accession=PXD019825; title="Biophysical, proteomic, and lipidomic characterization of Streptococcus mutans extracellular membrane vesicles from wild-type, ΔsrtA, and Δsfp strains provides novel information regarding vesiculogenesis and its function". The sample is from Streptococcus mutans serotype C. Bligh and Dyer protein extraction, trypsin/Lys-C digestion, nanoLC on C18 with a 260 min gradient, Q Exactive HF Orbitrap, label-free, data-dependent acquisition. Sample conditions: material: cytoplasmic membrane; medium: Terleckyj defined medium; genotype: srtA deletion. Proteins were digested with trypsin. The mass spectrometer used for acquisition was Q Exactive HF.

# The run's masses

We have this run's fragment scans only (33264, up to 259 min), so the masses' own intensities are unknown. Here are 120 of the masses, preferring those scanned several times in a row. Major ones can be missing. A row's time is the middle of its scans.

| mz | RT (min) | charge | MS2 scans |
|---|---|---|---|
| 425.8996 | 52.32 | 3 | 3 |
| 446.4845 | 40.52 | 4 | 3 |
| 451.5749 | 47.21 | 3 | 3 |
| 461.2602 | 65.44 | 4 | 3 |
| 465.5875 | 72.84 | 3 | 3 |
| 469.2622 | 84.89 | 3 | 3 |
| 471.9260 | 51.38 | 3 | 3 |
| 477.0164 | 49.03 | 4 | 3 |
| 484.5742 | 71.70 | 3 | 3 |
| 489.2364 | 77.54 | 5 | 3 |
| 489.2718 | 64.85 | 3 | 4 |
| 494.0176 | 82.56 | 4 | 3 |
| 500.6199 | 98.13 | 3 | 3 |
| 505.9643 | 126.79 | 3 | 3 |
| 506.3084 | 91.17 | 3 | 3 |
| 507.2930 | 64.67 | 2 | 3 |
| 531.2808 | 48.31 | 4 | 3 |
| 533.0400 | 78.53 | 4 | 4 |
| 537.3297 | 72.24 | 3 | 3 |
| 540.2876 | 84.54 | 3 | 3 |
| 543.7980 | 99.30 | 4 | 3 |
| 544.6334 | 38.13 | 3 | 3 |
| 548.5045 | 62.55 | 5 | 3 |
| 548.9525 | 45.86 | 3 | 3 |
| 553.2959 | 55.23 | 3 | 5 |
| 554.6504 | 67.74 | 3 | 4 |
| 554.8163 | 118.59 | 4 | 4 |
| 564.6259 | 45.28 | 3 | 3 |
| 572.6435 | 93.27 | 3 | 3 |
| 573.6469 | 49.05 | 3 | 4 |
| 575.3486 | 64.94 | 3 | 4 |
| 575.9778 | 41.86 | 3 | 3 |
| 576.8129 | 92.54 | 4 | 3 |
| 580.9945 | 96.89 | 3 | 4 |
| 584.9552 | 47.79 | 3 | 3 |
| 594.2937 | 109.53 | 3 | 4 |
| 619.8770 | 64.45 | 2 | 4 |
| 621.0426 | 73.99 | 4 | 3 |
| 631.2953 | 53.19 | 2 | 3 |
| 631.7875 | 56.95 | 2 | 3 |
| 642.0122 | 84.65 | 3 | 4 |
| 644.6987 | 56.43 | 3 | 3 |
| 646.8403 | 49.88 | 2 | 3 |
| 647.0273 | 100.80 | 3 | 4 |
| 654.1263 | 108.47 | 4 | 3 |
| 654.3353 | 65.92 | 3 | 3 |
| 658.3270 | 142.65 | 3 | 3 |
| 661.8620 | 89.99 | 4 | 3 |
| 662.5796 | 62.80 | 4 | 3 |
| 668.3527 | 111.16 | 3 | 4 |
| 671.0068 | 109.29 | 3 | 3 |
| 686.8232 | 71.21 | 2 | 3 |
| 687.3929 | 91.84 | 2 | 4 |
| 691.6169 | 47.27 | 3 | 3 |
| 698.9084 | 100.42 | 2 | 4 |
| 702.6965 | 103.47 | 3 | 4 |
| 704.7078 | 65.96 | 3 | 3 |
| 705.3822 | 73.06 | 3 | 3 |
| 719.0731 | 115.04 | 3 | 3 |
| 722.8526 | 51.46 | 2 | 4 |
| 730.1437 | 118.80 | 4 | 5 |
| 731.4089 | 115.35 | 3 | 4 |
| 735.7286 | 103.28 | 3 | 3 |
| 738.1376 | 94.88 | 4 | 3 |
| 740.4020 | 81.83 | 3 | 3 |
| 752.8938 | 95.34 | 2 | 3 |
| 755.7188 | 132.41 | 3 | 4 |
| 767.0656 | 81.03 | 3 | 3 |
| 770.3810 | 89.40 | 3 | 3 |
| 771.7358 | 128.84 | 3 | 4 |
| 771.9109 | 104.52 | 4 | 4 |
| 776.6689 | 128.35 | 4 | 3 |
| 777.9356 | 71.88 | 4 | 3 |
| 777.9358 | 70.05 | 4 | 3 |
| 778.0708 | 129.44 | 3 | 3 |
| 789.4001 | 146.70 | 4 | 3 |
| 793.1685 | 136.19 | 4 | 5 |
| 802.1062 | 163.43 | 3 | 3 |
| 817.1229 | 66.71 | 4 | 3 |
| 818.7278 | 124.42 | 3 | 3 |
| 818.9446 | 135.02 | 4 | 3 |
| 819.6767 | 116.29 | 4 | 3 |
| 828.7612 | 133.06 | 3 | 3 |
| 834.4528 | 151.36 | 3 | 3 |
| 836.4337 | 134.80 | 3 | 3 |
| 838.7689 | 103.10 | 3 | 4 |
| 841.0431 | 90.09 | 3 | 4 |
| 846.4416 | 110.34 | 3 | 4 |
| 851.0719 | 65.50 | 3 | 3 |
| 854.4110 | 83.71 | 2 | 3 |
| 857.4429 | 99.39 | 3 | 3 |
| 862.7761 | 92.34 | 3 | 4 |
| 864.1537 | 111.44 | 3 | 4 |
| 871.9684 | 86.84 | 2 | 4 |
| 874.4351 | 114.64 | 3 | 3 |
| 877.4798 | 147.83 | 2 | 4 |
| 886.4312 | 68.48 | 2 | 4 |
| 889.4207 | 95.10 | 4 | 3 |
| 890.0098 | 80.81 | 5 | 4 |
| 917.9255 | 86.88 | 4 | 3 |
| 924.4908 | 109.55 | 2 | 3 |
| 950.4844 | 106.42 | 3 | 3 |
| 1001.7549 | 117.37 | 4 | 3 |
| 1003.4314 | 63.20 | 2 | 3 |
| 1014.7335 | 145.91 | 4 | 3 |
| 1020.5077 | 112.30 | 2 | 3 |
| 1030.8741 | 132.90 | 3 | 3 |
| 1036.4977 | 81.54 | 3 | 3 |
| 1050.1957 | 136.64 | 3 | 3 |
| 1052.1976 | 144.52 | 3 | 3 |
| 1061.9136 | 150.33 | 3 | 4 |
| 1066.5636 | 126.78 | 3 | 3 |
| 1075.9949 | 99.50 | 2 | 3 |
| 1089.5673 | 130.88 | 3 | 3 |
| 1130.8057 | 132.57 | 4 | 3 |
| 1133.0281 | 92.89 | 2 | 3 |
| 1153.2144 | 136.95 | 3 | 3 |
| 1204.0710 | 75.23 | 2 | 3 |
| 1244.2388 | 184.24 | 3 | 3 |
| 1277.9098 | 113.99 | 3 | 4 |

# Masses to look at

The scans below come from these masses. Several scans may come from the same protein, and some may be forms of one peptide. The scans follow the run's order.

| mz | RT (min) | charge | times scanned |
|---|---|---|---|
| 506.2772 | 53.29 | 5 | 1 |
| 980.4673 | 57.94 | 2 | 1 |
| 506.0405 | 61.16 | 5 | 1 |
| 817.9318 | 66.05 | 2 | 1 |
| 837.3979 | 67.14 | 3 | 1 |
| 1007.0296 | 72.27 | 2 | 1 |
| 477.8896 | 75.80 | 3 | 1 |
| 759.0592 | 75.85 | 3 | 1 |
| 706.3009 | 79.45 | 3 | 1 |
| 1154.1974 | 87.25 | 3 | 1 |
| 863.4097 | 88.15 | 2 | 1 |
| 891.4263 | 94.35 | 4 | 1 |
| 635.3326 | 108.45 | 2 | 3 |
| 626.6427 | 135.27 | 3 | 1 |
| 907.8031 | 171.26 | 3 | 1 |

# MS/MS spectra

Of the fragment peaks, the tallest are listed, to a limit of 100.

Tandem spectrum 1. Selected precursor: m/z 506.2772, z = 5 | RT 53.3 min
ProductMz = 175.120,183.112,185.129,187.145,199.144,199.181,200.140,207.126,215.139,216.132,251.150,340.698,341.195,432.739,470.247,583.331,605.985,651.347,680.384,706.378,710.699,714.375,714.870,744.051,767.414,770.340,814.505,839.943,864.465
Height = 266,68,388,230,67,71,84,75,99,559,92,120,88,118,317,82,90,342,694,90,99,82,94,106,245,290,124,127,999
Peptide call: ALITNSIHHIIESPHPSPLSAHR [90%]
Protein: Uracil-DNA glycosylase (ung, Q8DTV8)
Assignments:
m/z 175.12: y1+
m/z 470.25: y4+
m/z 583.33: y5+
m/z 680.38: y6+
m/z 340.70: y6++
m/z 767.41: y7+
m/z 864.47: y8+
m/z 432.74: y8++
m/z 714.38: y13++
m/z 744.05: y20+++
m/z 185.13: b2+
m/z 706.38: b13-H2O++
m/z 187.15: int. IT-CO
m/z 215.14: int. IT
m/z 251.15: int. IH
m/z 714.87: y13++ iso1

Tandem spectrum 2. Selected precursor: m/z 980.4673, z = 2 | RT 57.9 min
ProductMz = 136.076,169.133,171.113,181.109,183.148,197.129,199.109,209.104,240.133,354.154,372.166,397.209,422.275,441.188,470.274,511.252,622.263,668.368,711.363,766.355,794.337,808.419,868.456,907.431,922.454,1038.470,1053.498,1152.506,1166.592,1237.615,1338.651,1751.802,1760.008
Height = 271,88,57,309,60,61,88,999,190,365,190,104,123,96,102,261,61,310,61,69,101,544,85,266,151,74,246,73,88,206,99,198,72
Peptide call: HAYSYTAIMNPTVNSYK [99%]
Protein: Glutamine synthetase (glnA, Q8DVU9)
Assignments:
m/z 397.21: y3+
m/z 511.25: y4+
m/z 711.36: y6+
m/z 808.42: y7+
m/z 922.45: y8+
m/z 1053.50: y9+
m/z 1166.59: y10+
m/z 1237.62: y11+
m/z 1338.65: y12+
m/z 1751.80: y15+
m/z 209.10: b2+
m/z 372.17: b3+
m/z 622.26: b5+
m/z 794.34: b7+
m/z 907.43: b8+
m/z 1038.47: b9+
m/z 1152.51: b10+
m/z 354.15: b3-H2O+
m/z 441.19: b4-H2O+
m/z 181.11: a2+
m/z 766.36: a7+
m/z 171.11: int. PT-CO
m/z 199.11: int. PT
m/z 136.08: Imm-Y

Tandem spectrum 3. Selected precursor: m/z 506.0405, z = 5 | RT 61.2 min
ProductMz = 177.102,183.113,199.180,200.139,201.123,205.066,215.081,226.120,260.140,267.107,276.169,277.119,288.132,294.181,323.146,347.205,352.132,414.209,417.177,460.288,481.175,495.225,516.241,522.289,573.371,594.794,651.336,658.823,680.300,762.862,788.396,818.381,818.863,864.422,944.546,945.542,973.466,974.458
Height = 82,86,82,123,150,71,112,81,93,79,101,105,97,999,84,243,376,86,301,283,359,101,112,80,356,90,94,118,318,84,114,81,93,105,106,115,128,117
Peptide call: M[+15.9949]GFEVEASHHEVAIGQHEIDFK [90%]
Protein: Glutamine synthetase (glnA, Q8DVU9)
Assignments:
m/z 294.18: y2+
m/z 522.29: y4+
m/z 651.34: y5+
m/z 788.40: y6+
m/z 973.47: y8+
m/z 205.07: b2+
m/z 352.13: b3+
m/z 481.18: b4+
m/z 276.17: y2-H2O+
m/z 288.13: b3-CH4SO+
m/z 417.18: b4-CH4SO+
m/z 323.15: int. GQH

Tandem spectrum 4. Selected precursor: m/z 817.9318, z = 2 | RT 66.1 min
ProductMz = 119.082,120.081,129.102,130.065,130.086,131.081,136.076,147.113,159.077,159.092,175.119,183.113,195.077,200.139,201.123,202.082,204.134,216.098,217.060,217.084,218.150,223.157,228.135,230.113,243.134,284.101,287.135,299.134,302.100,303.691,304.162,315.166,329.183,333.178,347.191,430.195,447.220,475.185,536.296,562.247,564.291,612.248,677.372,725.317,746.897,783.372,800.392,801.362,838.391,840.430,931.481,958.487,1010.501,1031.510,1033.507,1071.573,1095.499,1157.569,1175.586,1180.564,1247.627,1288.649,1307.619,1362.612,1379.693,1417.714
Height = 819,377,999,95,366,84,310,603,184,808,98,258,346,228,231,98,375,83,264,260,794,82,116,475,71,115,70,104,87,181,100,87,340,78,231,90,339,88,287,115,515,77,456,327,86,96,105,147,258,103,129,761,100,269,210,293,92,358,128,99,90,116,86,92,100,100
Peptide call: AALGNHIYTSFLEAK [99%]
Protein: Glutamine synthetase (glnA, Q8DVU9)
Assignments:
m/z 147.11: y1+
m/z 218.15: y2+
m/z 347.19: y3+
m/z 958.49: y8+
m/z 1071.57: y9+
m/z 536.30: y9++
m/z 1379.69: y12+
m/z 746.90: y13++
m/z 564.29: b6+
m/z 677.37: b7+
m/z 840.43: b8+
m/z 1175.59: b11+
m/z 1417.71: b13+
m/z 129.10: y1-H2O+
m/z 130.09: y1-NH3+
m/z 200.14: y2-H2O+
m/z 201.12: y2-NH3+
m/z 329.18: y3-H2O+
m/z 1010.50: b10-H2O+
m/z 1157.57: b11-H2O+
m/z 243.13: int. LE
m/z 120.08: Imm-F
m/z 136.08: Imm-Y
Apparently also in the isolation window: TQSAWNSDSEKPFDDHLQNGAVLYDNEGK (4+), giving y2+ 204.13, b2+ 230.11, y3+ 333.18, y4+ 447.22, y5+ 562.25, y7+ 838.39, y12+ 1307.62

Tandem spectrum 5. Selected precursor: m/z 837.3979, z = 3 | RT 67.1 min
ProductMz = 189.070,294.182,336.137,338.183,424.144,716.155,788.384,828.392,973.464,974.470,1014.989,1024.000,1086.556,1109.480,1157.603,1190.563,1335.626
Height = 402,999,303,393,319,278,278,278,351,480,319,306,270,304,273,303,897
Against scan 3, this peptide measures about 15.99 Da lighter. Shared peaks include scan 3's y2+, y6+ and y8+. Shifted by that mass: scan 3's b2+ to 189.07, b3+ to 336.14.
Peptide call: MGFEVEASHHEVAIGQHEIDFK [90%]
Protein: Glutamine synthetase (glnA, Q8DVU9)
Assignments:
m/z 294.18: y2+
m/z 788.38: y6+
m/z 973.46: y8+
m/z 1086.56: y9+
m/z 1157.60: y10+
m/z 189.07: b2+
m/z 336.14: b3+
m/z 1014.99: y18-NH3++

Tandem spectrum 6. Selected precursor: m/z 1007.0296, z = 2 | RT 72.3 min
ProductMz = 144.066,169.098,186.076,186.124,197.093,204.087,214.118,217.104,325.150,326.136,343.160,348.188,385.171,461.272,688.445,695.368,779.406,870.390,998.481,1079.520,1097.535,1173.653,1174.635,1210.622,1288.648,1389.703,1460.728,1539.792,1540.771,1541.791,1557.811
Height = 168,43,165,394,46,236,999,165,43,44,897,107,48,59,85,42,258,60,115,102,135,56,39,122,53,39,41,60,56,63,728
Peptide call: NVEIPATDEQLDKVLSNK [90%]
Protein: Glutamine synthetase (glnA, Q8DVU9)
Assignments:
m/z 348.19: y3+
m/z 461.27: y4+
m/z 688.45: y6+
m/z 1173.65: y10+
m/z 1389.70: y12+
m/z 695.37: y12++
m/z 1557.81: y14+
m/z 779.41: y14++
m/z 214.12: b2+
m/z 343.16: b3+
m/z 1539.79: y14-H2O+
m/z 1540.77: y14-NH3+
m/z 197.09: b2-NH3+
m/z 325.15: b3-H2O+
m/z 326.14: b3-NH3+
m/z 1079.52: b10-H2O+
m/z 186.12: a2+
m/z 169.10: int. PA
m/z 385.17: int. PATD

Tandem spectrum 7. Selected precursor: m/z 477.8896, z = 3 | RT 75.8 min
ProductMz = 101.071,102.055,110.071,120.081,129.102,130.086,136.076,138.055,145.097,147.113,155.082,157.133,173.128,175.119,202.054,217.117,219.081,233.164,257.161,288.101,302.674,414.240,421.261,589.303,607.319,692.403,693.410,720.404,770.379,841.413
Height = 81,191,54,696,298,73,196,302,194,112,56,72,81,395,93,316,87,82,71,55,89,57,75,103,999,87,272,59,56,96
Peptide call: AM[+15.9949]FDGSSIEGFVR [90%]
Protein: Glutamine synthetase (glnA, Q8DVU9)
Assignments:
m/z 175.12: y1+
m/z 421.26: y3+
m/z 607.32: y5+
m/z 720.40: y6+
m/z 219.08: b2+
m/z 257.16: y2-NH3+
m/z 589.30: y5-H2O+
m/z 155.08: b2-CH4SO+
m/z 102.06: Imm-E
m/z 120.08: Imm-F

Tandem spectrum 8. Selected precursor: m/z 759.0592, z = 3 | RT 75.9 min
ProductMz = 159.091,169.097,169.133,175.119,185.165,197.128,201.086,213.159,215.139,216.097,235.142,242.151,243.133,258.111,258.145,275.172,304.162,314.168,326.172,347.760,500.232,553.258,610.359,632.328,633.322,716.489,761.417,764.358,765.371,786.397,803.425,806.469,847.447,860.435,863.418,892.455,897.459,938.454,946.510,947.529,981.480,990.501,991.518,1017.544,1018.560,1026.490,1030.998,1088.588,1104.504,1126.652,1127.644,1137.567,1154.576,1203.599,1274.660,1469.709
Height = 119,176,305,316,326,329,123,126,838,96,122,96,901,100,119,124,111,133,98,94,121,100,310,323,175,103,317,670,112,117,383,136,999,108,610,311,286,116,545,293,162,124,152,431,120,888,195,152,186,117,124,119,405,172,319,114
Peptide call: IEAPAPVESNIYVMTVEERK [90%]
Protein: Glutamine synthetase (glnA, Q8DVU9)
Assignments:
m/z 761.42: y6+
m/z 892.46: y7+
m/z 991.52: y8+
m/z 1154.58: y9+
m/z 897.46: y15++
m/z 243.13: b2+
m/z 314.17: b3+
m/z 1137.57: y9-NH3+
m/z 990.50: b10-H2O+
m/z 215.14: a2+
m/z 326.17: int. PVE

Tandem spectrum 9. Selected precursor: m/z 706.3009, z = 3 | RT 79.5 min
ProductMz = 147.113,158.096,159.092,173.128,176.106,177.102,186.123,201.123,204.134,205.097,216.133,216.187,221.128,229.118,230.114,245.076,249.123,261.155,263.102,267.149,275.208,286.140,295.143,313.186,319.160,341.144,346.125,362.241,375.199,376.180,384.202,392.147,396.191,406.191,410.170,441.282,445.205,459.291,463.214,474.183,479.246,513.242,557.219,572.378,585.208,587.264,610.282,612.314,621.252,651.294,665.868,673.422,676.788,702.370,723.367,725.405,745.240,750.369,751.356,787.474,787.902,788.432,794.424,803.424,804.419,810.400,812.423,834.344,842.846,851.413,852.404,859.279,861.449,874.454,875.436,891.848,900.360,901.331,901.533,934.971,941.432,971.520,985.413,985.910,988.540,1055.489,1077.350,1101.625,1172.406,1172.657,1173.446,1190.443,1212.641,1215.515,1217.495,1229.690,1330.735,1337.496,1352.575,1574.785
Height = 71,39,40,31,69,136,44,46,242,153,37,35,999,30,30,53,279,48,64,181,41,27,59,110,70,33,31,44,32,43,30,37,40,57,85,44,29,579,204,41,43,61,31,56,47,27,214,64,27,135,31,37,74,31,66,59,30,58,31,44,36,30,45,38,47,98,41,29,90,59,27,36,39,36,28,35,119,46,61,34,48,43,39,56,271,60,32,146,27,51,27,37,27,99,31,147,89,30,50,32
Peptide call: FGIN[+0.9840]GSGMHC[+57.0215]NMSLFGSDGK [99%]
Protein: Glutamine synthetase (glnA, Q8DVU9)
Assignments:
m/z 147.11: y1+
m/z 204.13: y2+
m/z 319.16: y3+
m/z 406.19: y4+
m/z 463.21: y5+
m/z 610.28: y6+
m/z 723.37: y7+
m/z 810.40: y8+
m/z 941.43: y9+
m/z 1055.49: y10+
m/z 1215.52: y11+
m/z 1352.58: y12+
m/z 676.79: y12++
m/z 842.85: y16++
m/z 900.36: y17++
m/z 985.41: y19++
m/z 205.10: b2+
m/z 186.12: y2-H2O+
m/z 445.21: y5-H2O+
m/z 891.85: y17-NH3++
m/z 177.10: a2+
m/z 286.14: int. GIN[+0.9840]
m/z 985.91: y19++ iso1

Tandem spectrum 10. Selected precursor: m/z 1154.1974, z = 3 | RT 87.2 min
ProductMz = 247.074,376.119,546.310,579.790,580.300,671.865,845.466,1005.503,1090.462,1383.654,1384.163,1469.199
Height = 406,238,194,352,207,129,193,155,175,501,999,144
Peptide call: MDEFGNPTTEVNDKGGYFDLAPTDLADNTRR with an M+1 precursor [85%]
Protein: Glutamine synthetase (glnA, Q8DVU9)
Assignments:
m/z 546.31: y4+
m/z 845.47: y7+
m/z 579.79: y10++
m/z 671.87: y12++
m/z 1005.50: y18++
m/z 1383.65: y25++
m/z 1469.20: y27++
m/z 247.07: b2+
m/z 376.12: b3+
m/z 1384.16: y25++ iso1

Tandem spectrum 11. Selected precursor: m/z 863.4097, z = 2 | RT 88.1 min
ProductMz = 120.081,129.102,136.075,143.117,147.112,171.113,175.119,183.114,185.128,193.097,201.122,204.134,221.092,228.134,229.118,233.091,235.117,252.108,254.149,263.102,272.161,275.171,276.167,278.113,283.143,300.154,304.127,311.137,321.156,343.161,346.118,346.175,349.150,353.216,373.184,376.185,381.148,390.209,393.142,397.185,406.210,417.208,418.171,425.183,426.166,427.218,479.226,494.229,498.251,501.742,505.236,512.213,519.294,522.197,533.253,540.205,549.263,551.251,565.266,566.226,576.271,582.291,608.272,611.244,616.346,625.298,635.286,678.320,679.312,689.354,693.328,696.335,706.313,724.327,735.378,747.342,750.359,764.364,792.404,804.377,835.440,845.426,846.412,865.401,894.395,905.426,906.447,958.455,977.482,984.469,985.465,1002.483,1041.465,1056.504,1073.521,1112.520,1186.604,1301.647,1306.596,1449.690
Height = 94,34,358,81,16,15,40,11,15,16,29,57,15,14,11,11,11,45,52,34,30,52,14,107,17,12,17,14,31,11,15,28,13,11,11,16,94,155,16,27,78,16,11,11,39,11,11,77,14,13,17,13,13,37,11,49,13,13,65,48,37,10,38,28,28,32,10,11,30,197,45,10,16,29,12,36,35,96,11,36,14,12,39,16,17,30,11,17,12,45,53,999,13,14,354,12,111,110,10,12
Peptide call: GGYFDLAPTDLADNTR [99%]
Protein: Glutamine synthetase (glnA, Q8DVU9)
Assignments:
m/z 175.12: y1+
m/z 276.17: y2+
m/z 390.21: y3+
m/z 505.24: y4+
m/z 576.27: y5+
m/z 689.35: y6+
m/z 804.38: y7+
m/z 905.43: y8+
m/z 1002.48: y9+
m/z 501.74: y9++
m/z 1073.52: y10+
m/z 1186.60: y11+
m/z 1301.65: y12+
m/z 278.11: b3+
m/z 425.18: b4+
m/z 540.21: b5+
m/z 724.33: b7+
m/z 373.18: y3-NH3+
m/z 984.47: y9-H2O+
m/z 985.47: y9-NH3+
m/z 1056.50: y10-NH3+
m/z 522.20: b5-H2O+
m/z 635.29: b6-H2O+
m/z 706.31: b7-H2O+
m/z 397.19: a4+
m/z 512.21: a5+
m/z 696.34: a7+
m/z 185.13: int. LA
m/z 193.10: int. GY-CO
m/z 201.12: int. DL-CO
m/z 221.09: int. GY
m/z 229.12: int. DL
m/z 263.10: int. FD
m/z 283.14: int. YF-CO
m/z 300.15: int. DLA
m/z 311.14: int. YF
m/z 376.19: int. FDL
m/z 426.17: int. YFD
m/z 427.22: int. PTDL
m/z 120.08: Imm-F
m/z 136.08: Imm-Y
Apparently also in the isolation window: GITVFPHVGGSTEEAELNC[+57.0215]AIMAGK (3+), giving y1+ 147.11, b2+ 171.11, y2+ 204.13, b3+ 272.16, y3+ 275.17, y4+ 406.21, y5+ 519.29, y7+ 750.36

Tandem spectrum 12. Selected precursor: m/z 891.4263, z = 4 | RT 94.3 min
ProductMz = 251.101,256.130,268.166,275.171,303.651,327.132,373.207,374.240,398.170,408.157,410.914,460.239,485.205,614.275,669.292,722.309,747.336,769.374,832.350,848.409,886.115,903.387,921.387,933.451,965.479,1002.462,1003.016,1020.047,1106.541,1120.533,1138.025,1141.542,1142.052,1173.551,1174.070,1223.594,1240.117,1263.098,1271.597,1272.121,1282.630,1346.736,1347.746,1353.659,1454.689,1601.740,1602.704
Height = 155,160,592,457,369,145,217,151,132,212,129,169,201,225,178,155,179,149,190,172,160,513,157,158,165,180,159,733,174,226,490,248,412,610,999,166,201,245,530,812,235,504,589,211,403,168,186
Peptide call: no peptide assigned

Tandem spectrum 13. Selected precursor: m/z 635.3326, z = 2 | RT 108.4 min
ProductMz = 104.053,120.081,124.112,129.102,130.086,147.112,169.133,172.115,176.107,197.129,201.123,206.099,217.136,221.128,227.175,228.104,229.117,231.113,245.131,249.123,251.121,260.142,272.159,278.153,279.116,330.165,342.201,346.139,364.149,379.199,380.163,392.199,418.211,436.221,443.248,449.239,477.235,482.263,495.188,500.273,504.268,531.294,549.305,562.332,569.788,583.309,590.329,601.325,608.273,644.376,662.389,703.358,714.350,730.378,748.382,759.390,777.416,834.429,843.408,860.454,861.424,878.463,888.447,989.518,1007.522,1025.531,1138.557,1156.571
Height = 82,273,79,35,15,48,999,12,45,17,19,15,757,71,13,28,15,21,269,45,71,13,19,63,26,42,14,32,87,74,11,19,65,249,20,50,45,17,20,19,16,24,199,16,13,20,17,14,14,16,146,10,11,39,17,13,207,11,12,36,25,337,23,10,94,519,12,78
Peptide call: LMFTDILGTMK [99%]
Protein: Glutamine synthetase (glnA, Q8DVU9)
Assignments:
m/z 147.11: y1+
m/z 278.15: y2+
m/z 379.20: y3+
m/z 436.22: y4+
m/z 549.31: y5+
m/z 662.39: y6+
m/z 777.42: y7+
m/z 878.46: y8+
m/z 1025.53: y9+
m/z 1156.57: y10+
m/z 245.13: b2+
m/z 392.20: b3+
m/z 608.27: b5+
m/z 129.10: y1-H2O+
m/z 130.09: y1-NH3+
m/z 260.14: y2-H2O+
m/z 418.21: y4-H2O+
m/z 531.29: y5-H2O+
m/z 644.38: y6-H2O+
m/z 860.45: y8-H2O+
m/z 1007.52: y9-H2O+
m/z 504.27: y9-H2O++
m/z 1138.56: y10-H2O+
m/z 569.79: y10-H2O++
m/z 217.14: a2+
m/z 201.12: int. DI-CO
m/z 221.13: int. FT-CO
m/z 227.18: int. IL
m/z 229.12: int. DI
m/z 231.11: int. FT-H2O
m/z 249.12: int. FT
m/z 251.12: int. MF-CO
m/z 272.16: int. LGT
m/z 279.12: int. MF
m/z 330.17: int. TDI
m/z 342.20: int. DIL
m/z 346.14: int. FTD-H2O
m/z 364.15: int. FTD
m/z 380.16: int. MFT
m/z 443.25: int. TDIL
m/z 477.24: int. FTDI
m/z 495.19: int. MFTD
m/z 104.05: Imm-M
m/z 120.08: Imm-F

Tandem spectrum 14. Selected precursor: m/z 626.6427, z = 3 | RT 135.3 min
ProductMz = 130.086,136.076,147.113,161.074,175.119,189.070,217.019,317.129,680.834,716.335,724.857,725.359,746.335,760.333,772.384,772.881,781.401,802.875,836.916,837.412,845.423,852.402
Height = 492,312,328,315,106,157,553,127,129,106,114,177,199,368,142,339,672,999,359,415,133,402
Peptide call: GMQLSEVAYQFLGGLVK with a calcium ion in place of two protons (+37.947 Da); the site is not settled [35%]
Protein: Glutamine synthetase (glnA, Q8DVU9), if the peptide is right
Assignments:
m/z 147.11: y1+
m/z 724.86: y13++
m/z 781.40: y14++
m/z 845.42: y15++
m/z 189.07: b2+
m/z 317.13: b3+
m/z 130.09: y1-NH3+
m/z 772.88: y14-NH3++
m/z 836.92: y15-NH3++
m/z 161.07: a2+
m/z 136.08: Imm-Y
m/z 725.36: y13++ iso1
m/z 837.41: y15-NH3++ iso1

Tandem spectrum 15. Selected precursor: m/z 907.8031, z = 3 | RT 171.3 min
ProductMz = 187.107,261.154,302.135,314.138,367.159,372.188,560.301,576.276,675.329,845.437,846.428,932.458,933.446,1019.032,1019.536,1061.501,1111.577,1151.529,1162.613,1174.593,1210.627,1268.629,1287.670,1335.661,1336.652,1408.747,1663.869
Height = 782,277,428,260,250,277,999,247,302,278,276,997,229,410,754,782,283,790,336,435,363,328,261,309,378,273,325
Peptide call: no confident match

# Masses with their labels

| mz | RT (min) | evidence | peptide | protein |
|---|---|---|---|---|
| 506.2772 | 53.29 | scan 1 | ALITNSIHHIIESPHPSPLSAHR | ung |
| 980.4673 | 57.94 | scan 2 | HAYSYTAIMNPTVNSYK | glnA |
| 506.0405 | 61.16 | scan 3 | M[+15.9949]GFEVEASHHEVAIGQHEIDFK | glnA |
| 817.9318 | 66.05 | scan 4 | AALGNHIYTSFLEAK | glnA |
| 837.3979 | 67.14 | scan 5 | MGFEVEASHHEVAIGQHEIDFK | glnA |
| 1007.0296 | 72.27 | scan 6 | NVEIPATDEQLDKVLSNK | glnA |
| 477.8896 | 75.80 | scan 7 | AM[+15.9949]FDGSSIEGFVR | glnA |
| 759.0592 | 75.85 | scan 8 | IEAPAPVESNIYVMTVEERK | glnA |
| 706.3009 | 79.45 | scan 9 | FGIN[+0.9840]GSGMHC[+57.0215]NMSLFGSDGK | glnA |
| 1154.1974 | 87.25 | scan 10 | MDEFGNPTTEVNDKGGYFDLAPTDLADNTRR with an M+1 precursor | glnA |
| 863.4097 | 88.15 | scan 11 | GGYFDLAPTDLADNTR | glnA |
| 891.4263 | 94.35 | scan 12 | not assigned | - |
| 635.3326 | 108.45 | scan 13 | LMFTDILGTMK | glnA |
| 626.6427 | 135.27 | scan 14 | GMQLSEVAYQFLGGLVK and a calcium ion in place of two protons (+37.947 Da), position not fixed by the fragments (only a guess) | glnA, if the peptide is right |
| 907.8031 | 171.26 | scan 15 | not assigned | - |

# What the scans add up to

- Scans 2, 3, 4, 5, 6, 7, 8, 9, 10, 11 and 13: 10 peptides of Glutamine synthetase (glnA, Q8DVU9). These scans cover residues 22-63, 141-171, 180-201, 238-257, 285-301, 366-385 and 411-425 of its 448 residues. Scan 14 may belong here too.